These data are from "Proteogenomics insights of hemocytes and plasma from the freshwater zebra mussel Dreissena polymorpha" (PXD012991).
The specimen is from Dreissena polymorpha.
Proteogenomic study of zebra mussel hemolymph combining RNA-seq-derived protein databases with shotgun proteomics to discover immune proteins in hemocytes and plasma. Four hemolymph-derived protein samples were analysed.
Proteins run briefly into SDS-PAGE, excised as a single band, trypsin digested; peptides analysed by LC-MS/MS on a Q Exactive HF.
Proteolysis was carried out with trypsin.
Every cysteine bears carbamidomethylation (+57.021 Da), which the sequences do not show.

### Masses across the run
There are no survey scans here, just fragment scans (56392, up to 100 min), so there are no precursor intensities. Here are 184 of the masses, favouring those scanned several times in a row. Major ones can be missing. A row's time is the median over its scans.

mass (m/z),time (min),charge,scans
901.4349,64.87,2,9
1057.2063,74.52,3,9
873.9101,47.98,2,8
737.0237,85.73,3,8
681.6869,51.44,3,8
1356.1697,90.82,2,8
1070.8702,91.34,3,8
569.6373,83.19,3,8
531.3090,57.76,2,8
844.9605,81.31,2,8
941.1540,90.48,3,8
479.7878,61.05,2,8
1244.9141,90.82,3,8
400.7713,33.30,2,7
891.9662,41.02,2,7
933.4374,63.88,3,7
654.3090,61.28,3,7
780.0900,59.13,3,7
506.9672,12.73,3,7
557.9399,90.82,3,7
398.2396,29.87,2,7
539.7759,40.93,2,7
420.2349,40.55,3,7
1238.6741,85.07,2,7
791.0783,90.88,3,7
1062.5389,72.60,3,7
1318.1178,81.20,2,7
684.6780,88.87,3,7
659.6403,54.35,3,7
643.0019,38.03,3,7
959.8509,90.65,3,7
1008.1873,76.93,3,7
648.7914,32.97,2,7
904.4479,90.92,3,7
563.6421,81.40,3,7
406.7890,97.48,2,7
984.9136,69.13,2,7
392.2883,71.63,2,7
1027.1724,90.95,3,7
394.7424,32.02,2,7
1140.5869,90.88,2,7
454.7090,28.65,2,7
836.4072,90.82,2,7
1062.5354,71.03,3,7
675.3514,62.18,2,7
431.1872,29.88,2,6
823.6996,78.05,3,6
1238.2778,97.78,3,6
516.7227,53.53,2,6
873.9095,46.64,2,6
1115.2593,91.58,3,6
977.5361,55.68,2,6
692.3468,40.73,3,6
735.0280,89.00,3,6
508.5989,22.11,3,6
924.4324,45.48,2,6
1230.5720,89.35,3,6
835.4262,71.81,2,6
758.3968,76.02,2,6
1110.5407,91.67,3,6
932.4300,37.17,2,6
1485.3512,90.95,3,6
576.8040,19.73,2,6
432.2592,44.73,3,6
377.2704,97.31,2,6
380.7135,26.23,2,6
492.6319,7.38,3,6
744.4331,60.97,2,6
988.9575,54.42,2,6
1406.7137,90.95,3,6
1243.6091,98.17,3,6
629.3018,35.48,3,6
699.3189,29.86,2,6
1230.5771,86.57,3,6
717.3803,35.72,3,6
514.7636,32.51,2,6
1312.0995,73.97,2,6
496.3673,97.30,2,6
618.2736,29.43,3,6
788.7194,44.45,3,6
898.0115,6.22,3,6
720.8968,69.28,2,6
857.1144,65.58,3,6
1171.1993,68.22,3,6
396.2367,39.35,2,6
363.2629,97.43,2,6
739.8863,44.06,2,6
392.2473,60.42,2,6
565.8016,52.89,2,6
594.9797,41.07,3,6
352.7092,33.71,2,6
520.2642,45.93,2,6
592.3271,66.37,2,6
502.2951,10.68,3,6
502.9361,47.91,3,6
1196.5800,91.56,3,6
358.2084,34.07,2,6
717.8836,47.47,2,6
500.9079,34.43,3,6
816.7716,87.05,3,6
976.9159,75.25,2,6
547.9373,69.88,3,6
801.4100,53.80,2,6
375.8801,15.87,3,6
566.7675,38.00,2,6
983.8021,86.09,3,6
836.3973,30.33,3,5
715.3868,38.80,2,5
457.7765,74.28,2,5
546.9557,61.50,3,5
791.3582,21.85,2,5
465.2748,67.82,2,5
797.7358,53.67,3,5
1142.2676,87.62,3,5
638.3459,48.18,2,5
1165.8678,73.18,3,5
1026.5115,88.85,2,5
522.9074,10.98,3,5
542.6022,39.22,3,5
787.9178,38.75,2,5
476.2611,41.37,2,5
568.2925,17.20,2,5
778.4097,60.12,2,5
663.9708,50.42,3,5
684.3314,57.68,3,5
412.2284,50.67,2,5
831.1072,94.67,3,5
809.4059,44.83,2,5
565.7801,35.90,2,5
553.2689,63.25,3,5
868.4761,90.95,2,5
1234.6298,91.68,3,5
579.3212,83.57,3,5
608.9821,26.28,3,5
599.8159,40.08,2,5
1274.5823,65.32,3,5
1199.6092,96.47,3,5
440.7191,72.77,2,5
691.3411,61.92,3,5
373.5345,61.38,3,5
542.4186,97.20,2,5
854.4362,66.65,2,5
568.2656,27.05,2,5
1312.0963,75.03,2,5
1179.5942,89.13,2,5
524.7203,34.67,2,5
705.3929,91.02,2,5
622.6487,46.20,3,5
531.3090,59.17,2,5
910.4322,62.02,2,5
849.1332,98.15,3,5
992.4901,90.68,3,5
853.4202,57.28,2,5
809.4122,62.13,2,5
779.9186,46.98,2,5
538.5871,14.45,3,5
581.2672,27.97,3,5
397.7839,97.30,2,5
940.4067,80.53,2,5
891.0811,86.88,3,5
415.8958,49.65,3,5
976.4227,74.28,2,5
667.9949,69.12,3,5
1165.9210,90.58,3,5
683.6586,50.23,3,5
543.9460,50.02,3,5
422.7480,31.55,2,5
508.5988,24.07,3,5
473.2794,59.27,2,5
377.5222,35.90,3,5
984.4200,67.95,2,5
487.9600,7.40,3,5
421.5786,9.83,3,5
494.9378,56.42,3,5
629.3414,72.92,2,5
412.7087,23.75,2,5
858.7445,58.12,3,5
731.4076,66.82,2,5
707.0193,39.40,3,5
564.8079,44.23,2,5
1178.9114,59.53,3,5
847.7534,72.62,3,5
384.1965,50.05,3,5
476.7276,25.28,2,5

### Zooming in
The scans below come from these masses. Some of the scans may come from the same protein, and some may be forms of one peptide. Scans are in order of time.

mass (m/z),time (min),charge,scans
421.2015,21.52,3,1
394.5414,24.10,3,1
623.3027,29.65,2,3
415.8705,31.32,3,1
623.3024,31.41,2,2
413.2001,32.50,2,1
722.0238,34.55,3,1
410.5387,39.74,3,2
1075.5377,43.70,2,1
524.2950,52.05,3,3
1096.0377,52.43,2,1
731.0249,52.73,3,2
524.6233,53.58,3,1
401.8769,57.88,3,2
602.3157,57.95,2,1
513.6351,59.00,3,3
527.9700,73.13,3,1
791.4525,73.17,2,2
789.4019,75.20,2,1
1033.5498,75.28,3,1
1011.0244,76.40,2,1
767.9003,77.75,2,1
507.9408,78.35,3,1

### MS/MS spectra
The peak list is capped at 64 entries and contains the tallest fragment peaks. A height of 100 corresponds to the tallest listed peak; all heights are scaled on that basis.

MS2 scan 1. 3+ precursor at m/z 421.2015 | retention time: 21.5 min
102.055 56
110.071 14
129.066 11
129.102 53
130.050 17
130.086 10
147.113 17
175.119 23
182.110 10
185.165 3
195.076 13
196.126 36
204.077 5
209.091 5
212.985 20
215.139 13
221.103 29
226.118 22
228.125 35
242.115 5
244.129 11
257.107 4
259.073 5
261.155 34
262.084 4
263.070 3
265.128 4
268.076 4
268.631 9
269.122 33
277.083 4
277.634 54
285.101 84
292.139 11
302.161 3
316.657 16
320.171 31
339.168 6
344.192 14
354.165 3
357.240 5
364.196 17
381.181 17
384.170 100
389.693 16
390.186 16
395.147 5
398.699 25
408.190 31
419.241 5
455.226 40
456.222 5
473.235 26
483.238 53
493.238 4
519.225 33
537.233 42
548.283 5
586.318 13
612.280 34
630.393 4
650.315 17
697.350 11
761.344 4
Fragment matches: 147.11 = y1+ +K; 261.16 = y2+ +N; 408.19 = y3+ +M[+15.9949]; 537.23 = y4+ +E; 269.12 = y4++; 650.32 = y5+ +I; 390.19 = y6++ +E; 285.10 = b2+ +M[+15.9949]H; 384.17 = b3+ +V; 483.24 = b4+ +V; 612.28 = b5+ +E; 129.10 = y1-H2O+; 130.09 = y1-NH3+; 244.13 = y2-NH3+; 344.19 = y3-CH4SO+; 473.24 = y4-CH4SO+; 519.23 = y4-H2O+; 586.32 = y5-CH4SO+; 316.66 = y5-H2O++; 761.34 = y6-H2O+; 381.18 = y6-H2O++; 221.10 = b2-CH4SO+; 320.17 = b3-CH4SO+; 419.24 = b4-CH4SO+; 548.28 = b5-CH4SO+; 257.11 = a2+; 259.07 = int(EM[+15.9949]-H2O); 262.08 = int(M[+15.9949]N); 277.08 = int(EM[+15.9949]); 102.06 = imm. E; 110.07 = imm. H
Proposed peptide: M[+15.9949]HVVEIEM[+15.9949]NK - 99%
Source protein: Myosin motor domain-containing protein (DPMN_026642, A0A9D4RDQ0)

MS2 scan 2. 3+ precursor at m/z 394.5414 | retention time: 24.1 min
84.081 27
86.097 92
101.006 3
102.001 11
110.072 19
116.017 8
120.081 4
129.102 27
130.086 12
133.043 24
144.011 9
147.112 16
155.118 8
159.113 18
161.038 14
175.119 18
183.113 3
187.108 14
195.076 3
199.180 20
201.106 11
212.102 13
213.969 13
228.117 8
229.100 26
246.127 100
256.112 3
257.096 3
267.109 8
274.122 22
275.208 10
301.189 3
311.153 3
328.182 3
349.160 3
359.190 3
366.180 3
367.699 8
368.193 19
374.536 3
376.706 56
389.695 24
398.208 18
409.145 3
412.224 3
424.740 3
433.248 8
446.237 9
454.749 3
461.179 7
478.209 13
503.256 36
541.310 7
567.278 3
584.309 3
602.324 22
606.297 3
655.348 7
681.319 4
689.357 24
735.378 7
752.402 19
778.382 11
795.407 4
Fragment matches: no assignments
Proposed peptide: unassigned

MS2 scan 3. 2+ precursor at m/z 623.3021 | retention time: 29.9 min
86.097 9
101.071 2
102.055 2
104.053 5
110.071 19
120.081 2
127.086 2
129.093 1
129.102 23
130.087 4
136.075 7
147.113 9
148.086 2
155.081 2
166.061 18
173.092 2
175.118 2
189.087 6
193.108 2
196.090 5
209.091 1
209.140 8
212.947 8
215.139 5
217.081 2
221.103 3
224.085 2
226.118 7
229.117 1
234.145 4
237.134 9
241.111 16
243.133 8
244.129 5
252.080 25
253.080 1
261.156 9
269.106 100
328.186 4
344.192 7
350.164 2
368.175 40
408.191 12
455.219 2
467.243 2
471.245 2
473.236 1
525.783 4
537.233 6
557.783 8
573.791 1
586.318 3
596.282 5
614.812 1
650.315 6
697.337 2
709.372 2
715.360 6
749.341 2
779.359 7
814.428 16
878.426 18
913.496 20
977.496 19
Compared with scan 1, this peptide measures about 15.99 Da lighter. Shared peaks include scan 1's y1+, y2+, y3+, y4+ and y5+. Shifted by that mass: scan 1's b2+ to 269.11, b3+ to 368.18, b4+ to 467.24, b5+ to 596.28.
Fragment matches: 147.11 = y1+ +K; 261.16 = y2+ +N; 408.19 = y3+ +M[+15.9949]; 537.23 = y4+ +E; 650.32 = y5+ +I; 779.36 = y6+ +E; 878.43 = y7+ +V; 977.50 = y8+ +V; 557.78 = y9++ +H; 269.11 = b2+ +MH; 368.18 = b3+ +V; 467.24 = b4+ +V; 596.28 = b5+ +E; 709.37 = b6+ +I; 129.10 = y1-H2O+; 130.09 = y1-NH3+; 244.13 = y2-NH3+; 344.19 = y3-CH4SO+; 473.24 = y4-CH4SO+; 586.32 = y5-CH4SO+; 715.36 = y6-CH4SO+; 814.43 = y7-CH4SO+; 913.50 = y8-CH4SO+; 525.78 = y9-CH4SO++; 350.16 = b3-H2O+; 241.11 = a2+; 209.14 = int(HV-CO); 215.14 = int(EI-CO); 229.12 = int(VE); 237.13 = int(HV); 243.13 = int(EI); 328.19 = int(VVE); 471.25 = int(VEIE); 86.10 = imm. L/I; 102.06 = imm. E; 104.05 = imm. M; 110.07 = imm. H
Proposed peptide: MHVVEIEM[+15.9949]NK - 99%
Source protein: Myosin motor domain-containing protein (DPMN_026642, A0A9D4RDQ0)

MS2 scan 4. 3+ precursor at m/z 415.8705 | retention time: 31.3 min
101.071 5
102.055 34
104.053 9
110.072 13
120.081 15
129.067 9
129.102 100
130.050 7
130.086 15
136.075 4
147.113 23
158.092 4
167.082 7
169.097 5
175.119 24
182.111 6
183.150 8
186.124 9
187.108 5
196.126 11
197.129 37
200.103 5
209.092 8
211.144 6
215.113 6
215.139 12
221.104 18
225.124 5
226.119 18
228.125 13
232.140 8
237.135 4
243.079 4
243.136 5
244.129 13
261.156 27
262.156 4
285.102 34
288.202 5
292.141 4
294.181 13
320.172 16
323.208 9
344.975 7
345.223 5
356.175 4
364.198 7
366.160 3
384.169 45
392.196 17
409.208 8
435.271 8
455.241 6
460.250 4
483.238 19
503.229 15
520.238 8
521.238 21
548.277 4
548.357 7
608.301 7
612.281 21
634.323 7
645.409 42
Compared with scan 1, the neutral mass is about 15.99 Da lighter. The peaks in common include scan 1's b2+, b3+, b4+, b5+, y1+ and y2+. Shifted by that mass: scan 1's y3+ to 392.20, y4+ to 521.24, y5+ to 634.32.
Fragment matches: 147.11 = y1+ +K; 261.16 = y2+ +N; 392.20 = y3+ +M; 521.24 = y4+ +E; 634.32 = y5+ +I; 285.10 = b2+ +M[+15.9949]H; 384.17 = b3+ +V; 483.24 = b4+ +V; 612.28 = b5+ +E; 129.10 = y1-H2O+; 130.09 = y1-NH3+; 244.13 = y2-NH3+; 503.23 = y4-H2O+; 221.10 = b2-CH4SO+; 320.17 = b3-CH4SO+; 366.16 = b3-H2O+; 356.18 = a3+; 455.24 = a4+; 102.06 = imm. E; 104.05 = imm. M; 110.07 = imm. H
Proposed peptide: M[+15.9949]HVVEIEMNK - 99%
Source protein: Myosin motor domain-containing protein (DPMN_026642, A0A9D4RDQ0)

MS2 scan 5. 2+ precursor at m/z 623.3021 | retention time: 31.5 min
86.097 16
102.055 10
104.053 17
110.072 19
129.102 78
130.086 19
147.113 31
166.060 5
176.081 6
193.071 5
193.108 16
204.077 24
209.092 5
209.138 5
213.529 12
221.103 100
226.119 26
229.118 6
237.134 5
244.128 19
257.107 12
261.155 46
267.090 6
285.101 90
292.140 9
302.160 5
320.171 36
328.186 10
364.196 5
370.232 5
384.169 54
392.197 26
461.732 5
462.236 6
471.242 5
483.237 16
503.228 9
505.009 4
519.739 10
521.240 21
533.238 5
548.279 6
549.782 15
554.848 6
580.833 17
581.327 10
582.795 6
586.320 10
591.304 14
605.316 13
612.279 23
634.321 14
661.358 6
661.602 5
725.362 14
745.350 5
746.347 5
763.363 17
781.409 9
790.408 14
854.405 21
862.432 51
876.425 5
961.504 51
Same neutral mass as scan 4, in a different charge state and at about the same time. Recurring here: scan 4's b3+, b4+, b5+, y1+, y2+, y3+, y4+ and y5+.
Fragment matches: 147.11 = y1+ +K; 261.16 = y2+ +N; 392.20 = y3+ +M; 521.24 = y4+ +E; 634.32 = y5+ +I; 763.36 = y6+ +E; 862.43 = y7+ +V; 961.50 = y8+ +V; 549.78 = y9++ +H; 285.10 = b2+ +M[+15.9949]H; 384.17 = b3+ +V; 483.24 = b4+ +V; 612.28 = b5+ +E; 725.36 = b6+ +I; 854.41 = b7+ +E; 129.10 = y1-H2O+; 130.09 = y1-NH3+; 244.13 = y2-NH3+; 503.23 = y4-H2O+; 745.35 = y6-H2O+; 221.10 = b2-CH4SO+; 267.09 = b2-H2O+; 320.17 = b3-CH4SO+; 548.28 = b5-CH4SO+; 790.41 = b7-CH4SO+; 257.11 = a2+; 591.30 = p-CH4SO++; 209.14 = int(HV-CO); 229.12 = int(VE); 237.13 = int(HV); 328.19 = int(VVE); 471.24 = int(VEIE); 86.10 = imm. L/I; 102.06 = imm. E; 104.05 = imm. M; 110.07 = imm. H
Proposed peptide: M[+15.9949]HVVEIEMNK - 99%
Source protein: Myosin motor domain-containing protein (DPMN_026642, A0A9D4RDQ0)

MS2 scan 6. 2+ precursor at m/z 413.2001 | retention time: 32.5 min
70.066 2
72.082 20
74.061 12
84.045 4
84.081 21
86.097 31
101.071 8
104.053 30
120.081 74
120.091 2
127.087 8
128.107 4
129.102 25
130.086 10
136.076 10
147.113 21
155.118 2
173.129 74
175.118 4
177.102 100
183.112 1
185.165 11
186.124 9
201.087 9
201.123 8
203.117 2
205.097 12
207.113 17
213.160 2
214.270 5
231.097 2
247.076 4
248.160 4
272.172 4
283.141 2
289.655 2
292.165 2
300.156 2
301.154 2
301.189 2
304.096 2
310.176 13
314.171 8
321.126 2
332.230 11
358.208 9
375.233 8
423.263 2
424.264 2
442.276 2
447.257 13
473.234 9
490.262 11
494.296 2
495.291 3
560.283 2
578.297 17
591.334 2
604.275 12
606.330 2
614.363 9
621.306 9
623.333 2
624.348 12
Fragment matches: 147.11 = y1+ +K; 375.23 = y3+ +GK[+43.0058]; 490.26 = y4+ +D; 621.31 = y5+ +M; 205.10 = b2+ +GF; 129.10 = y1-H2O+; 130.09 = y1-NH3+; 301.19 = y2-NH3+; 358.21 = y3-NH3+; 473.23 = y4-NH3+; 604.28 = y5-NH3+; 177.10 = a2+; 247.08 = int(MD); 304.10 = int(MDG); 84.08 = imm. K-NH3; 104.05 = imm. M; 120.08 = imm. F
Proposed peptide: GFMDGK[+43.0058]K - 90%
Source protein: Myosin motor domain-containing protein (DPMN_026642, A0A9D4RDQ0)

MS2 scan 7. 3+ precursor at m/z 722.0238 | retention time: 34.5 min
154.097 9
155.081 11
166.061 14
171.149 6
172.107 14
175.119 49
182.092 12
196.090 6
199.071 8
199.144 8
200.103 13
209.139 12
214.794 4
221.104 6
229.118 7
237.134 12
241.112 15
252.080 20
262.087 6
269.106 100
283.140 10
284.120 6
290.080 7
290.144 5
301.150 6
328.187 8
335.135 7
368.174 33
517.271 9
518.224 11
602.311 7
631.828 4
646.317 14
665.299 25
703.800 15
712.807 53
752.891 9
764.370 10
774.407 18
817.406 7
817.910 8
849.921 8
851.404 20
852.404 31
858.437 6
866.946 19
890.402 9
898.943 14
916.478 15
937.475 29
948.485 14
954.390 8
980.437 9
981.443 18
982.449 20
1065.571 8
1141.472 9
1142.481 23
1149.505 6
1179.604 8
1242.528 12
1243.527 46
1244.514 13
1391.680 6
Compared with scan 3, the neutral mass is about 918.46 Da heavier. Recurring here: scan 3's b2+ and b3+. Moved by the same mass: scan 3's y1+ to 1065.57 (y8+ here), y2+ to 1179.60 (y9+ here).
Fragment matches: 175.12 = y1+ +R; 290.14 = y2+ +D; 517.27 = y4+ +NL; 646.32 = y5+ +E; 774.41 = y6+ +K; 937.48 = y7+ +Y; 1065.57 = y8+ +K; 1179.60 = y9+ +N; 898.94 = y14++; 948.49 = y15++ +V; 269.11 = b2+ +MH; 368.17 = b3+ +V; 1391.68 = y11-CH4SO+; 866.95 = y14-CH4SO++; 916.48 = y15-CH4SO++; 241.11 = a2+; 328.19 = int(VVE)
Proposed peptide: MHVVEIEM[+15.9949]NKYKENLDR - 99%
Source protein: Myosin motor domain-containing protein (DPMN_026642, A0A9D4RDQ0)
Another precursor seems to contribute: QATCESVFNNDR (2+), giving 200.10 = b2+; 301.15 = b3+; 665.30 = y5+; 764.37 = y6+; 851.40 = y7+; 980.44 = y8+

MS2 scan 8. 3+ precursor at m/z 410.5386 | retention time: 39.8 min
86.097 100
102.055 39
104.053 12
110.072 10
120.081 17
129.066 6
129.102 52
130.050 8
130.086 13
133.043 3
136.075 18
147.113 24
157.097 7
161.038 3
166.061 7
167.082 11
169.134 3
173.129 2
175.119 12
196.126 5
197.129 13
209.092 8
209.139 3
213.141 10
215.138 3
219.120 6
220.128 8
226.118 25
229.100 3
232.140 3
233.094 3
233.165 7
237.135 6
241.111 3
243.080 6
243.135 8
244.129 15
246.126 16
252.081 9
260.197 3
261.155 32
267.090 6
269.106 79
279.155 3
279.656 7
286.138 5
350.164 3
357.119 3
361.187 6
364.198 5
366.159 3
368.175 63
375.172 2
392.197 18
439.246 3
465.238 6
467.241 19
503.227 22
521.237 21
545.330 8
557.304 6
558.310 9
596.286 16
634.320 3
Relative to scan 3, the neutral mass is about 16.00 Da lighter. Shared peaks include that scan's b2+, b3+, b4+, b5+, y1+ and y2+. Moved by the same mass: scan 3's y3+ to 392.20, y4+ to 521.24, y5+ to 634.32.
Fragment matches: 147.11 = y1+ +K; 261.16 = y2+ +N; 392.20 = y3+ +M; 521.24 = y4+ +E; 634.32 = y5+ +I; 269.11 = b2+ +MH; 368.18 = b3+ +V; 467.24 = b4+ +V; 596.29 = b5+ +E; 129.10 = y1-H2O+; 130.09 = y1-NH3+; 244.13 = y2-NH3+; 375.17 = y3-NH3+; 503.23 = y4-H2O+; 350.16 = b3-H2O+; 241.11 = a2+; 439.25 = a4+; 209.14 = int(HV-CO); 215.14 = int(EI-CO); 237.14 = int(HV); 243.14 = int(EI); 86.10 = imm. L/I; 102.06 = imm. E; 104.05 = imm. M; 110.07 = imm. H
Proposed peptide: MHVVEIEMNK - 99%
Source protein: Myosin motor domain-containing protein (DPMN_026642, A0A9D4RDQ0)

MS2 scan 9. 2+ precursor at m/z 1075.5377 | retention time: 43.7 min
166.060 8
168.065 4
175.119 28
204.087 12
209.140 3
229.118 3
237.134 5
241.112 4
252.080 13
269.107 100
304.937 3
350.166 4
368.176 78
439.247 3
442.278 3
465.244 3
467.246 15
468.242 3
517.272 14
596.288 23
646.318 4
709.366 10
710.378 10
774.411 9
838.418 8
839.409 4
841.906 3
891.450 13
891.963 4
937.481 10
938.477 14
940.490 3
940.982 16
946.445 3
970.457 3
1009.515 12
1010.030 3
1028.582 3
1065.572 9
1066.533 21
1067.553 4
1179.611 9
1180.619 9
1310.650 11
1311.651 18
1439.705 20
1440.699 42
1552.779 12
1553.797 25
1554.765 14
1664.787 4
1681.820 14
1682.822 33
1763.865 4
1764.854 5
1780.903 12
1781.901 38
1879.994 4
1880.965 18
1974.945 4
Fragment matches: 175.12 = y1+ +R; 517.27 = y4+ +NLD; 646.32 = y5+ +E; 774.41 = y6+ +K; 937.48 = y7+ +Y; 1065.57 = y8+ +K; 1179.61 = y9+ +N; 1310.65 = y10+ +M; 1439.71 = y11+ +E; 1552.78 = y12+ +I; 1681.82 = y13+ +E; 1780.90 = y14+ +V; 1879.99 = y15+ +V; 940.49 = y15++; 269.11 = b2+ +MH; 368.18 = b3+ +V; 467.25 = b4+ +V; 596.29 = b5+ +E; 709.37 = b6+ +I; 838.42 = b7+ +E; 1664.79 = y13-NH3+; 1763.87 = y14-NH3+; 350.17 = b3-H2O+; 241.11 = a2+; 439.25 = a4+; 209.14 = int(HV-CO); 229.12 = int(VE); 237.13 = int(HV); 465.24 = int(HVVE); 938.48 = y7+ isotope; 1180.62 = y9+ isotope; 1311.65 = y10+ isotope; 1440.70 = y11+ isotope; 1682.82 = y13+ isotope; 1764.85 = y14-NH3+ isotope; 1781.90 = y14+ isotope
Proposed peptide: MHVVEIEMNKYKENLDR at M+2 - 90%; alternatively MHVVEIEMN[+0.9840]KYKENLDR at M+1 - 5%
A deamidated peptide is hard to tell from a heavier isotope of the unmodified one.
Source protein: Myosin motor domain-containing protein (DPMN_026642, A0A9D4RDQ0)

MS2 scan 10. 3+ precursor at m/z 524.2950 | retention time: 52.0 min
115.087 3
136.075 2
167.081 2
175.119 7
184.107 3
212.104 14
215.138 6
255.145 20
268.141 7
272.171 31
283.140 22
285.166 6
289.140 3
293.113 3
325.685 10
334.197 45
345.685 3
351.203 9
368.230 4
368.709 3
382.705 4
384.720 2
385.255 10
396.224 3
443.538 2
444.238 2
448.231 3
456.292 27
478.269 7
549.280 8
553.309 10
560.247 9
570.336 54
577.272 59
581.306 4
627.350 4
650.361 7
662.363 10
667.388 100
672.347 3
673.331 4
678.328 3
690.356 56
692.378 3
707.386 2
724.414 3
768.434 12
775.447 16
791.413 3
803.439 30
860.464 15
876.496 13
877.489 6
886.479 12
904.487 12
Fragment matches: 175.12 = y1+ +R; 272.17 = y2+ +P; 385.26 = y3+ +I; 456.29 = y4+ +A; 570.34 = y5+ +N; 667.39 = y6+ +P; 334.20 = y6++; 768.43 = y7+ +T; 384.72 = y7++; 285.17 = b2+ +QR; 448.23 = b3+ +Y; 577.27 = b4+ +E; 289.14 = b4++; 690.36 = b5+ +I; 345.69 = b5++; 803.44 = b6+ +L; 904.49 = b7+ +T; 650.36 = b11++; 255.15 = y2-NH3+; 368.23 = y3-NH3+; 553.31 = y5-NH3+; 325.69 = y6-NH3++; 268.14 = b2-NH3+; 560.25 = b4-NH3+; 672.35 = b5-H2O+; 673.33 = b5-NH3+; 886.48 = b7-H2O+; 444.24 = b7-NH3++; 549.28 = a4+; 662.36 = a5+; 775.45 = a6+; 876.50 = a7+; 184.11 = int(PN-CO); 212.10 = int(PN); 215.14 = int(LT); 283.14 = int(PNA); 293.11 = int(YE); 396.22 = int(PNAI); 136.08 = imm. Y
Proposed peptide: QRYEILTPNAIPR - 99%
Source protein: Myosin motor domain-containing protein (DPMN_026642, A0A9D4RDQ0)

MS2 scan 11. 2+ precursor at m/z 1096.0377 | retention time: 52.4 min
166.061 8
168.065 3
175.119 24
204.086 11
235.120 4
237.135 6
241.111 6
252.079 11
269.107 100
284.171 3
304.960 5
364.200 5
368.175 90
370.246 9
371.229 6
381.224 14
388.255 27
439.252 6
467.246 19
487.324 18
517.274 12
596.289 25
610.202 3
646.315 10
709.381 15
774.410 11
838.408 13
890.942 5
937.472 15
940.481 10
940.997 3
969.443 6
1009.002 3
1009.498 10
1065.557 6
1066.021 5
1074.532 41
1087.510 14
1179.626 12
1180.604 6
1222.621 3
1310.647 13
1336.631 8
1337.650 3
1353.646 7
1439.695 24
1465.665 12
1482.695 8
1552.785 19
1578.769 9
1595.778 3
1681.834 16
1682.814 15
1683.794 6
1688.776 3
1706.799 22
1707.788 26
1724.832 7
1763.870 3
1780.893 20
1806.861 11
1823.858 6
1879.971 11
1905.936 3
Relative to scan 7, this peptide measures about 27.01 Da heavier. The peaks in common include that scan's b2+, b3+, y1+, y4+, y5+, y6+ and y7+.
Fragment matches: 175.12 = y1+ +R; 517.27 = y4+ +NLD; 646.32 = y5+ +E; 774.41 = y6+ +K; 937.47 = y7+ +Y; 1222.62 = y9+ +NK[+43.0058]; 1353.65 = y10+ +M; 1482.70 = y11+ +E; 1595.78 = y12+ +I; 1724.83 = y13+ +E; 269.11 = b2+ +MH; 368.18 = b3+ +V; 467.25 = b4+ +V; 596.29 = b5+ +E; 709.38 = b6+ +I; 838.41 = b7+ +E; 969.44 = b8+ +M; 1336.63 = y10-NH3+; 1465.67 = y11-NH3+; 1578.77 = y12-NH3+; 1706.80 = y13-H2O+; 1707.79 = y13-NH3+; 1806.86 = y14-NH3+; 1905.94 = y15-NH3+; 241.11 = a2+; 439.25 = a4+; 1087.51 = p-NH3++; 237.14 = int(HV)
Proposed peptide: MHVVEIEMNK[+43.0058]YKENLDR - 80%
Source protein: Myosin motor domain-containing protein (DPMN_026642, A0A9D4RDQ0), if the peptide is right

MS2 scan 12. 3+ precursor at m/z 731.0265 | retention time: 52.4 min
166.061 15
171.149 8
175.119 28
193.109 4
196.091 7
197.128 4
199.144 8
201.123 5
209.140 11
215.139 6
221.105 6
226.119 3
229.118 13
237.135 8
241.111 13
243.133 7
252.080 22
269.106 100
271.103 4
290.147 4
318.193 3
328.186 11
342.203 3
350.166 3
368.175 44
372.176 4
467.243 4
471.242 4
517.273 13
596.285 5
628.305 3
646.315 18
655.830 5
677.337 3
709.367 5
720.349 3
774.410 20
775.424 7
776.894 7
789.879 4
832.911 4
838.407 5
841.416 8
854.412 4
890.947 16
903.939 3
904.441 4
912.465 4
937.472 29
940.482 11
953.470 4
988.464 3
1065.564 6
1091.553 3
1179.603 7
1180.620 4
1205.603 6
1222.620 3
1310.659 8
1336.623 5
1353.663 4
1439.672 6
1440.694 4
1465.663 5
Relative to scan 7, this peptide measures about 27.01 Da heavier. Recurring here: scan 7's b2+, b3+, y1+, y2+, y4+, y5+, y6+ and y7+.
Fragment matches: 175.12 = y1+ +R; 290.15 = y2+ +D; 517.27 = y4+ +NL; 646.32 = y5+ +E; 774.41 = y6+ +K; 937.47 = y7+ +Y; 1222.62 = y9+ +NK[+43.0058]; 1353.66 = y10+ +M; 677.34 = y10++; 269.11 = b2+ +MH; 368.18 = b3+ +V; 467.24 = b4+ +V; 596.29 = b5+ +E; 709.37 = b6+ +I; 838.41 = b7+ +E; 628.31 = y5-H2O+; 1091.55 = y8-NH3+; 1336.62 = y10-NH3+; 1465.66 = y11-NH3+; 789.88 = y12-NH3++; 903.94 = y14-NH3++; 953.47 = y15-NH3++; 350.17 = b3-H2O+; 241.11 = a2+; 171.15 = int(VV-CO); 199.14 = int(VV); 201.12 = int(VE-CO); 209.14 = int(HV-CO); 215.14 = int(EI-CO); 229.12 = int(VE); 237.14 = int(HV); 243.13 = int(EI); 328.19 = int(VVE); 342.20 = int(VEI); 372.18 = int(EIE); 471.24 = int(VEIE); 904.44 = y14-NH3++ isotope
Proposed peptide: MHVVEIEMNK[+43.0058]YKENLDR - 80%
Source protein: Myosin motor domain-containing protein (DPMN_026642, A0A9D4RDQ0), if the peptide is right

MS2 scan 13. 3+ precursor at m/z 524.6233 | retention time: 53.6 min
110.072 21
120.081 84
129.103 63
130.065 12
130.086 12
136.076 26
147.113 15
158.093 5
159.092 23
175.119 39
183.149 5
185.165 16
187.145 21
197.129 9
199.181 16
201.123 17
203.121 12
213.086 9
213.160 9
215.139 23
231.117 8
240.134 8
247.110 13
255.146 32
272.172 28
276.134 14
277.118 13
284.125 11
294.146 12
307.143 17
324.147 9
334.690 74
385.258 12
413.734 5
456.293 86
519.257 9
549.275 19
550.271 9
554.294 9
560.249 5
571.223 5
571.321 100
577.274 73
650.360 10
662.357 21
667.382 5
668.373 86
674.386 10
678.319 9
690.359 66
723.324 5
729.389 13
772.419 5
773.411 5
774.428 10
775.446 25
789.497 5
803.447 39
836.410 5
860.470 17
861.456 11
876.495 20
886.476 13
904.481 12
Against scan 10, the neutral mass is about 0.98 Da heavier. Recurring here: that scan's b4+, b5+, b6+, y1+, y2+, y3+ and y4+. Moved by the same mass, divided by the ion's charge: scan 10's y5+ to 571.32, y6+ to 668.37, y6++ to 334.69.
Fragment matches: 175.12 = y1+ +R; 272.17 = y2+ +P; 385.26 = y3+ +I; 456.29 = y4+ +A; 571.32 = y5+ +N[+0.9840]; 668.37 = y6+ +P; 334.69 = y6++; 577.27 = b4+; 690.36 = b5+ +I; 803.45 = b6+ +L; 158.09 = y1-NH3+; 255.15 = y2-NH3+; 554.29 = y5-NH3+; 560.25 = b4-NH3+; 886.48 = b7-H2O+; 550.27 = b9-NH3++; 549.28 = a4+; 775.45 = a6+; 187.15 = int(LT-CO); 197.13 = int(LT-H2O); 213.09 = int(PN[+0.9840]); 215.14 = int(LT); 284.13 = int(PN[+0.9840]A); 136.08 = imm. Y
Proposed peptide: QRYEILTPN[+0.9840]AIPR - 99%
Source protein: Myosin motor domain-containing protein (DPMN_026642, A0A9D4RDQ0)

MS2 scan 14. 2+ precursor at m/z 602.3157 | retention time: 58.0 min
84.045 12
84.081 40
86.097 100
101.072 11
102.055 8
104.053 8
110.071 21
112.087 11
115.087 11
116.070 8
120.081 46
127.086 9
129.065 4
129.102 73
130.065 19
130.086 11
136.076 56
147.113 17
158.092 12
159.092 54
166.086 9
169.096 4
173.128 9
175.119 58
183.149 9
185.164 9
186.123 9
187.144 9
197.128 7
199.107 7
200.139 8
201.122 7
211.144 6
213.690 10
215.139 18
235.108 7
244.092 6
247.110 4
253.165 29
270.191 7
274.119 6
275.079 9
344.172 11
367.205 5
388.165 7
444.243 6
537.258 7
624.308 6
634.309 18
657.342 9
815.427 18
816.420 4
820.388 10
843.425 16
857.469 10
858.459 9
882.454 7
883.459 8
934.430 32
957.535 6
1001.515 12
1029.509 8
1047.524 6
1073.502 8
Fragment matches: 175.12 = y1+ +R; 634.31 = y4+ +SWW; 820.39 = y5+ +W; 934.43 = y6+ +N; 270.19 = b2+ +LR; 657.34 = b5+ +NWS; 843.43 = b6+ +W; 1029.51 = b7+ +W; 158.09 = y1-NH3+; 344.17 = y2-NH3+; 1073.50 = y7-NH3+; 537.26 = y7-NH3++; 253.17 = b2-NH3+; 367.21 = b3-NH3+; 815.43 = a6+; 1001.52 = a7+; 86.10 = imm. L/I; 112.09 = imm. R-NH3; 159.09 = imm. W
Proposed peptide: LRNWSWWR - 90%
Source protein: Myosin motor domain-containing protein (DPMN_026642, A0A9D4RDQ0)

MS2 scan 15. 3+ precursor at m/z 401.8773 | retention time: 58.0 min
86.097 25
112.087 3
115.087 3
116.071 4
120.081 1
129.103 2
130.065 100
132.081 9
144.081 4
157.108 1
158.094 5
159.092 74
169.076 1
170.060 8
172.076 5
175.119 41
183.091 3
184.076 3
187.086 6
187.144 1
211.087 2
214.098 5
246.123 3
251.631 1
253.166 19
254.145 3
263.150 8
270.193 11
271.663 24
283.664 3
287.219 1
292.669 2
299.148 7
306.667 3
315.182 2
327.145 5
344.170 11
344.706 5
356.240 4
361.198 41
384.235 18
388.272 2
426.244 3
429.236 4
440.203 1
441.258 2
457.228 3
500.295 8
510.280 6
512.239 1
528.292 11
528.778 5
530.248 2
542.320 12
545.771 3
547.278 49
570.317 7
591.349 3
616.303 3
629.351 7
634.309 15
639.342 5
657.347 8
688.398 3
The same neutral mass as scan 14, at another charge and at about the same time. Shared peaks include scan 14's b2+, b5+, y1+ and y4+.
Fragment matches: 175.12 = y1+ +R; 361.20 = y2+ +W; 547.28 = y3+ +W; 634.31 = y4+ +S; 545.77 = y7++ +RNW; 270.19 = b2+ +LR; 384.24 = b3+ +N; 570.32 = b4+ +W; 657.35 = b5+ +S; 157.11 = y1-H2O+; 158.09 = y1-NH3+; 344.17 = y2-NH3+; 530.25 = y3-NH3+; 616.30 = y4-H2O+; 253.17 = b2-NH3+; 639.34 = b5-H2O+; 356.24 = a3+; 542.32 = a4+; 629.35 = a5+; 457.23 = int(RNW); 86.10 = imm. L/I; 112.09 = imm. R-NH3; 159.09 = imm. W
Proposed peptide: LRNWSWWR - 99%
Source protein: Myosin motor domain-containing protein (DPMN_026642, A0A9D4RDQ0)

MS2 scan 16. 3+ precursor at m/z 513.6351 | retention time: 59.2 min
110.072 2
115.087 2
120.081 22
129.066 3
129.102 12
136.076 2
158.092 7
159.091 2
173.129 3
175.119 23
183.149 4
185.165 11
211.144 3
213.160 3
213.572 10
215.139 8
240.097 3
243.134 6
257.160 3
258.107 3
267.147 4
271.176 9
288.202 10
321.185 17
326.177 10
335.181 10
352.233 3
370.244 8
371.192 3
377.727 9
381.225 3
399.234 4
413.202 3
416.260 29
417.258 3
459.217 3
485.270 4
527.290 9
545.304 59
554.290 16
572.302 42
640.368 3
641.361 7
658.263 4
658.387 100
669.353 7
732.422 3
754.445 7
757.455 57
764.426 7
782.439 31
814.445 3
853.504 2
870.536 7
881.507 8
Fragment matches: 175.12 = y1+ +R; 288.20 = y2+ +L; 416.26 = y3+ +Q; 545.30 = y4+ +E; 658.39 = y5+ +L; 757.46 = y6+ +V; 870.54 = y7+ +L; 129.07 = b2+ +AG; 257.16 = b3+ +K; 370.24 = b4+ +I; 485.27 = b5+ +D; 572.30 = b6+ +S; 669.35 = b7+ +P; 335.18 = b7++; 782.44 = b8+ +L; 881.51 = b9+ +V; 158.09 = y1-NH3+; 271.18 = y2-NH3+; 399.23 = y3-NH3+; 527.29 = y4-H2O+; 641.36 = y5-NH3+; 321.19 = y5-NH3++; 853.50 = y7-NH3+; 120.08 = b3-H2O++; 352.23 = b4-H2O+; 554.29 = b6-H2O+; 326.18 = b7-H2O++; 764.43 = b8-H2O+; 754.45 = a8+; 183.15 = int(PL-CO); 185.17 = int(LV-CO); 211.14 = int(PL); 213.16 = int(LV); 215.14 = int(LE-CO); 240.10 = int(EQ-H2O); 243.13 = int(LE); 258.11 = int(EQ); 371.19 = int(LEQ); 413.20 = int(IDSP)
Proposed peptide: AGKIDSPLVLEQLR - 99%
Source protein: Myosin motor domain-containing protein (DPMN_026642, A0A9D4RDQ0)

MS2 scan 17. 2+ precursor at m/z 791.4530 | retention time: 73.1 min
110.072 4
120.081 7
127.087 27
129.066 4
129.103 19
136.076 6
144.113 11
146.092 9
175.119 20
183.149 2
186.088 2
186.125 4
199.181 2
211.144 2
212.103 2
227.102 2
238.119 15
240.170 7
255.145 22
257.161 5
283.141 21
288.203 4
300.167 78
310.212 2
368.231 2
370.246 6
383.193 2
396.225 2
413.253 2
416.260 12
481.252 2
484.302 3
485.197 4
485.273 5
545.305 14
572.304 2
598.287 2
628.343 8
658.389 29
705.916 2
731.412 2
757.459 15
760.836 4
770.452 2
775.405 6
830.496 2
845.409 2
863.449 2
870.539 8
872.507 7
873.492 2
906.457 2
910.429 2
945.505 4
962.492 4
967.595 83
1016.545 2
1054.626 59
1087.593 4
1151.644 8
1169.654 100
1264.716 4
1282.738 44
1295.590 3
Relative to scan 16, the neutral mass is about 43.01 Da heavier. Shared peaks include scan 16's b2+, y1+, y2+, y3+, y4+, y5+, y6+ and y7+. Moved by the same mass: scan 16's b3+ to 300.17, b4+ to 413.25.
Fragment matches: 175.12 = y1+ +R; 288.20 = y2+ +L; 416.26 = y3+ +Q; 545.31 = y4+ +E; 658.39 = y5+ +L; 757.46 = y6+ +V; 870.54 = y7+ +L; 967.60 = y8+ +P; 484.30 = y8++; 1054.63 = y9+ +S; 1169.65 = y10+ +D; 1282.74 = y11+ +I; 129.07 = b2+ +AG; 300.17 = b3+ +K[+43.0058]; 413.25 = b4+ +I; 1151.64 = y10-H2O+; 1264.72 = y11-H2O+; 283.14 = b3-NH3+; 396.23 = b4-NH3+; 598.29 = b6-NH3+; 183.15 = int(PL-CO); 211.14 = int(PL); 310.21 = int(PLV)
Proposed peptide: AGK[+43.0058]IDSPLVLEQLR - 85%
Source protein: Myosin motor domain-containing protein (DPMN_026642, A0A9D4RDQ0)

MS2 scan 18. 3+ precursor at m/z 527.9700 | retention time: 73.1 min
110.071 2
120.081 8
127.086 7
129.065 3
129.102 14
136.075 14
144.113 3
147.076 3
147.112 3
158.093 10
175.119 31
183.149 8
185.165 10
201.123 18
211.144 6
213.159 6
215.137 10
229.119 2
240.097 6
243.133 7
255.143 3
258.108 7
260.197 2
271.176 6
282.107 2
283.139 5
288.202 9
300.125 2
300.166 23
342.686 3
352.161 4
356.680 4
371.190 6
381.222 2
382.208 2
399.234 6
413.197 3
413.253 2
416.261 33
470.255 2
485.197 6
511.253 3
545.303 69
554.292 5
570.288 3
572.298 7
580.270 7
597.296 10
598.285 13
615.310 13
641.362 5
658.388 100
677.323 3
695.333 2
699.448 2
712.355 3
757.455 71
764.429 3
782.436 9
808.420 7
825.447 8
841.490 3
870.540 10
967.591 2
The same neutral mass as scan 17, in a different charge state and at about the same time. Recurring here: scan 17's y1+, y2+, y3+, y4+, y5+, y6+, y7+ and y8+.
Fragment matches: 175.12 = y1+ +R; 288.20 = y2+ +L; 416.26 = y3+ +Q; 545.30 = y4+ +E; 658.39 = y5+ +L; 757.46 = y6+ +V; 870.54 = y7+ +L; 967.59 = y8+ +P; 129.07 = b2+ +AG; 300.17 = b3+ +K[+43.0058]; 413.25 = b4+ +I; 615.31 = b6+ +DS; 712.36 = b7+ +P; 356.68 = b7++; 825.45 = b8+ +L; 158.09 = y1-NH3+; 271.18 = y2-NH3+; 399.23 = y3-NH3+; 641.36 = y5-NH3+; 283.14 = b3-NH3+; 511.25 = b5-NH3+; 597.30 = b6-H2O+; 598.29 = b6-NH3+; 695.33 = b7-NH3+; 808.42 = b8-NH3+; 183.15 = int(PL-CO); 185.17 = int(LV-CO); 201.12 = int(ID-CO); 211.14 = int(PL); 213.16 = int(LV); 215.14 = int(LE-CO); 229.12 = int(ID); 240.10 = int(EQ-H2O); 243.13 = int(LE); 258.11 = int(EQ); 371.19 = int(LEQ)
Proposed peptide: AGK[+43.0058]IDSPLVLEQLR - 65%; alternatively [+43.0058]-AGKIDSPLVLEQLR - 25%
The fragments leave the site open.
Source protein: Myosin motor domain-containing protein (DPMN_026642, A0A9D4RDQ0)

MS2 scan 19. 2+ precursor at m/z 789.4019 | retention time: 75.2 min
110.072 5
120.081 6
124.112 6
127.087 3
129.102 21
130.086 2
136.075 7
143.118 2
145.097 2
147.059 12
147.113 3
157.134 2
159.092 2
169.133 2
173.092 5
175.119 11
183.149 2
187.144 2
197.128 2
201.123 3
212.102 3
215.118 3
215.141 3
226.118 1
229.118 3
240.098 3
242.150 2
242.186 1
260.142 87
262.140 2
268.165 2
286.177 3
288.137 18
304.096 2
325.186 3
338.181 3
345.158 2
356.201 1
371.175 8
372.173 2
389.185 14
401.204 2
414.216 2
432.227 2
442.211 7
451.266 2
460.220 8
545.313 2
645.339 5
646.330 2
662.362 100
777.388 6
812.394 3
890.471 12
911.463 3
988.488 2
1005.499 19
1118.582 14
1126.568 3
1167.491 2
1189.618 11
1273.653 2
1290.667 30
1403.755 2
Fragment matches: 175.12 = y1+ +R; 338.18 = y2+ +Y; 451.27 = y3+ +L; 662.36 = y5+ +PN; 777.39 = y6+ +D; 890.47 = y7+ +L; 1005.50 = y8+ +D; 1118.58 = y9+ +L; 1189.62 = y10+ +A; 1290.67 = y11+ +T; 1403.76 = y12+ +I; 288.14 = b2+ +[+43.0058]-MI; 389.19 = b3+ +T; 460.22 = b4+ +A; 645.34 = y5-NH3+; 371.18 = b3-H2O+; 442.21 = b4-H2O+; 147.06 = a1+; 260.14 = a2+; 432.23 = a4+; 145.10 = int(TA-CO); 173.09 = int(TA); 201.12 = int(LD-CO); 212.10 = int(PN); 229.12 = int(LD); 268.17 = int(ITA-H2O); 286.18 = int(ITA); 325.19 = int(PNL); 401.20 = int(TALD); 136.08 = imm. Y
Proposed peptide: [+43.0058]-MITALDLDPNLYR - 85%
Source protein: Myosin motor domain-containing protein (DPMN_026642, A0A9D4RDQ0)

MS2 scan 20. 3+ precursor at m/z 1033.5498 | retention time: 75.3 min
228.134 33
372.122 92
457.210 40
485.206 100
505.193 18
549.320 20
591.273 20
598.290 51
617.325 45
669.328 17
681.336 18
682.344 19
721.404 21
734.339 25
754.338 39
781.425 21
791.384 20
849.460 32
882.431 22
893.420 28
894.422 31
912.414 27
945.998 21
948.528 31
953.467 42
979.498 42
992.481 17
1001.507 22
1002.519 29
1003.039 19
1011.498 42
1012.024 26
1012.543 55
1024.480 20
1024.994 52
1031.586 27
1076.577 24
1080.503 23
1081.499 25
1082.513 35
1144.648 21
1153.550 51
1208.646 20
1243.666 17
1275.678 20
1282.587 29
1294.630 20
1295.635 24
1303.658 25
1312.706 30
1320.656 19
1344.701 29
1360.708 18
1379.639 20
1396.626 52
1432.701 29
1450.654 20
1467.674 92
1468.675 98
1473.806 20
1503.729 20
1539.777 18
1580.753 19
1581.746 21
Fragment matches: 721.40 = y6+; 849.46 = y7+ +Q; 948.53 = y8+ +V; 1208.65 = y10+ +IM[+15.9949]; 1275.68 = y21++; 228.13 = b3+ +AGV; 549.32 = b6+ +LAH; 1320.66 = b12+; 781.43 = b14++ +LK; 946.00 = b17++ +LTD; 1144.65 = y10-CH4SO+; 1473.81 = y13-CH4SO+; 1243.67 = y21-CH4SO++
Proposed peptide: AGVLAHLEEERDLKLTDIM[+15.9949]VQFQALSR - 90%
Source protein: Myosin motor domain-containing protein (DPMN_026642, A0A9D4RDQ0)

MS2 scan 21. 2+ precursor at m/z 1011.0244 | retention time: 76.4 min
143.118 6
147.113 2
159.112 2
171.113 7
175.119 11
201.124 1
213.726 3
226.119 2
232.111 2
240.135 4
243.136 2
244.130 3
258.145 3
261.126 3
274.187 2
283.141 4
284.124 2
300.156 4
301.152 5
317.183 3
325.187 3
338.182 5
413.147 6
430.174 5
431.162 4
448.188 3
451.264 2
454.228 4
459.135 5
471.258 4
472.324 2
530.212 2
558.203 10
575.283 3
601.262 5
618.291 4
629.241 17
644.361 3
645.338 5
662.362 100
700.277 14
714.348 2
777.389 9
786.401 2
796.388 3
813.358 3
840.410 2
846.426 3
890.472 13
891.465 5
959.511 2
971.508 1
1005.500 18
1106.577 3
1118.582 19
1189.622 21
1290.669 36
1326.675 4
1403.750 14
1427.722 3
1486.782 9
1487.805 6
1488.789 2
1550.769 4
Compared with scan 19, the neutral mass is about 443.25 Da heavier. Recurring here: that scan's y5+, y6+, y7+, y8+, y9+, y10+, y11+ and y12+.
Fragment matches: 175.12 = y1+ +R; 338.18 = y2+ +Y; 451.26 = y3+ +L; 662.36 = y5+ +PN; 777.39 = y6+ +D; 890.47 = y7+ +L; 1005.50 = y8+ +D; 1118.58 = y9+ +L; 1189.62 = y10+ +A; 1290.67 = y11+ +T; 1403.75 = y12+ +I; 171.11 = b2+ +AV; 300.16 = b3+ +E; 471.26 = b4+ +K[+43.0058]; 618.29 = b5+ +M[+15.9949]; 645.34 = y5-NH3+; 1486.78 = y13-CH4SO+; 454.23 = b4-NH3+; 601.26 = b5-NH3+; 714.35 = b6-NH3+; 143.12 = a2+; 261.13 = int(M[+15.9949]I); 283.14 = int(EK[+43.0058]-H2O); 301.15 = int(EK[+43.0058]); 325.19 = int(PNL); 430.17 = int(EK[+43.0058]M[+15.9949]-H2O); 448.19 = int(EK[+43.0058]M[+15.9949])
Proposed peptide: AVEK[+43.0058]M[+15.9949]ITALDLDPNLYR - 90%
Source protein: Myosin motor domain-containing protein (DPMN_026642, A0A9D4RDQ0)

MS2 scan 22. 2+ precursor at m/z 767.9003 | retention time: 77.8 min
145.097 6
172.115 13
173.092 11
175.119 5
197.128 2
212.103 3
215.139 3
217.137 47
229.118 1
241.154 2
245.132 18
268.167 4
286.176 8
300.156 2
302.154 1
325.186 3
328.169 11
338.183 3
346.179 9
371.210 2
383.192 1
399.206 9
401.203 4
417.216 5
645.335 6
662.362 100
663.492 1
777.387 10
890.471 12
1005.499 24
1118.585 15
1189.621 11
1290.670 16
Against scan 19, the neutral mass is about 43.00 Da lighter. Shared peaks include that scan's y2+, y5+, y6+, y7+, y8+, y9+, y10+ and y11+. Moved by the same mass: that scan's b2+ to 245.13, b3+ to 346.18, b4+ to 417.22.
Fragment matches: 175.12 = y1+ +R; 338.18 = y2+ +Y; 662.36 = y5+ +PNL; 777.39 = y6+ +D; 890.47 = y7+ +L; 1005.50 = y8+ +D; 1118.59 = y9+ +L; 1189.62 = y10+ +A; 1290.67 = y11+ +T; 245.13 = b2+ +MI; 346.18 = b3+ +T; 417.22 = b4+ +A; 328.17 = b3-H2O+; 399.21 = b4-H2O+; 217.14 = a2+; 145.10 = int(TA-CO); 173.09 = int(TA); 197.13 = int(IT-H2O); 212.10 = int(PN); 215.14 = int(IT); 229.12 = int(LD); 268.17 = int(ITA-H2O); 286.18 = int(ITA); 300.16 = int(ALD); 325.19 = int(PNL); 401.20 = int(TALD)
Proposed peptide: MITALDLDPNLYR - 99%
Source protein: Myosin motor domain-containing protein (DPMN_026642, A0A9D4RDQ0)

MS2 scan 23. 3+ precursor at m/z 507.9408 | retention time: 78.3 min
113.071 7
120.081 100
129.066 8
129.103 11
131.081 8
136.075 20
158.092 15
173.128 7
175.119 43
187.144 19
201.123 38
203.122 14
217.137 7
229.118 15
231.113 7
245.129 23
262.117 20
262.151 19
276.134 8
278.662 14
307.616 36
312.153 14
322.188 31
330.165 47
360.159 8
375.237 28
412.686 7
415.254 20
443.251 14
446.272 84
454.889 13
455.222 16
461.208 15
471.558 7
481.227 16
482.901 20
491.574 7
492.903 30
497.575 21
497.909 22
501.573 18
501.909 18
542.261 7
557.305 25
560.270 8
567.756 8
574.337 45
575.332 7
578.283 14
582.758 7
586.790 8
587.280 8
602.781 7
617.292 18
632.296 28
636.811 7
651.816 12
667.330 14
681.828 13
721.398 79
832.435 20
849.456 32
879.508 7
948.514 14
Compared with scan 20, this peptide measures about 1576.83 Da lighter. Shared peaks include scan 20's y6+, y7+ and y8+.
Fragment matches: 175.12 = y1+ +R; 262.15 = y2+ +S; 375.24 = y3+ +L; 446.27 = y4+ +A; 574.34 = y5+ +Q; 721.40 = y6+ +F; 849.46 = y7+ +Q; 948.51 = y8+ +V; 330.17 = b3+ +LTD; 443.25 = b4+ +I; 158.09 = y1-NH3+; 245.13 = y2-NH3+; 557.31 = y5-NH3+; 278.66 = y5-H2O++; 832.44 = y7-NH3+; 312.15 = b3-H2O+; 187.14 = a2+; 415.25 = a4+; 173.13 = int(LS-CO); 201.12 = int(LS); 229.12 = int(DI); 276.13 = int(QF); 360.16 = int(DIM); 461.21 = int(TDIM); 120.08 = imm. F
Proposed peptide: LTDIMVQFQALSR - 99%
Source protein: Myosin motor domain-containing protein (DPMN_026642, A0A9D4RDQ0)

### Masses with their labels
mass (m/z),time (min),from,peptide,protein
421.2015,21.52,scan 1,M[+15.9949]HVVEIEM[+15.9949]NK,Myosin motor domain-containing protein (A0A9D4RDQ0)
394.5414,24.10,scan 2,no label,-
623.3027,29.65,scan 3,MHVVEIEM[+15.9949]NK,Myosin motor domain-containing protein (A0A9D4RDQ0)
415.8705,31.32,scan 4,M[+15.9949]HVVEIEMNK,Myosin motor domain-containing protein (A0A9D4RDQ0)
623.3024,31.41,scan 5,M[+15.9949]HVVEIEMNK,Myosin motor domain-containing protein (A0A9D4RDQ0)
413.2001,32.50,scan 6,GFMDGK[+43.0058]K,Myosin motor domain-containing protein (A0A9D4RDQ0)
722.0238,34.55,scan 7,MHVVEIEM[+15.9949]NKYKENLDR,Myosin motor domain-containing protein (A0A9D4RDQ0)
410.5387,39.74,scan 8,MHVVEIEMNK,Myosin motor domain-containing protein (A0A9D4RDQ0)
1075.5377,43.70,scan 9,MHVVEIEMNKYKENLDR at M+2,Myosin motor domain-containing protein (A0A9D4RDQ0)
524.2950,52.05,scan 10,QRYEILTPNAIPR,Myosin motor domain-containing protein (A0A9D4RDQ0)
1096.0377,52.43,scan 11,MHVVEIEMNK[+43.0058]YKENLDR (uncertain),"Myosin motor domain-containing protein (A0A9D4RDQ0), if the peptide is right"
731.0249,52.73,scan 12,MHVVEIEMNK[+43.0058]YKENLDR (uncertain),"Myosin motor domain-containing protein (A0A9D4RDQ0), if the peptide is right"
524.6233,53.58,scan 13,QRYEILTPN[+0.9840]AIPR,Myosin motor domain-containing protein (A0A9D4RDQ0)
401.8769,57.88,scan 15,LRNWSWWR,Myosin motor domain-containing protein (A0A9D4RDQ0)
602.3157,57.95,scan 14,LRNWSWWR,Myosin motor domain-containing protein (A0A9D4RDQ0)
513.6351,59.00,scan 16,AGKIDSPLVLEQLR,Myosin motor domain-containing protein (A0A9D4RDQ0)
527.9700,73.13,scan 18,AGK[+43.0058]IDSPLVLEQLR (site uncertain),Myosin motor domain-containing protein (A0A9D4RDQ0)
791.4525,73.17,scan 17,AGK[+43.0058]IDSPLVLEQLR,Myosin motor domain-containing protein (A0A9D4RDQ0)
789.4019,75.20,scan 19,[+43.0058]-MITALDLDPNLYR,Myosin motor domain-containing protein (A0A9D4RDQ0)
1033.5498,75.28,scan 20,AGVLAHLEEERDLKLTDIM[+15.9949]VQFQALSR,Myosin motor domain-containing protein (A0A9D4RDQ0)
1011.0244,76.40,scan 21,AVEK[+43.0058]M[+15.9949]ITALDLDPNLYR,Myosin motor domain-containing protein (A0A9D4RDQ0)
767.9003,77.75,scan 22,MITALDLDPNLYR,Myosin motor domain-containing protein (A0A9D4RDQ0)
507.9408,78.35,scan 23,LTDIMVQFQALSR,Myosin motor domain-containing protein (A0A9D4RDQ0)

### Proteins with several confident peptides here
- Scans 1, 3, 4, 5, 6, 7, 8, 9, 10, 13, 14, 15, 16, 17, 18, 19, 20, 21, 22 and 23: 10 peptides of Myosin motor domain-containing protein (DPMN_026642, A0A9D4RDQ0). These scans cover residues 580-593, 619-655, 665-691, 722-729 and 747-763 of its 1856 residues. Scans 11 and 12 may belong here too.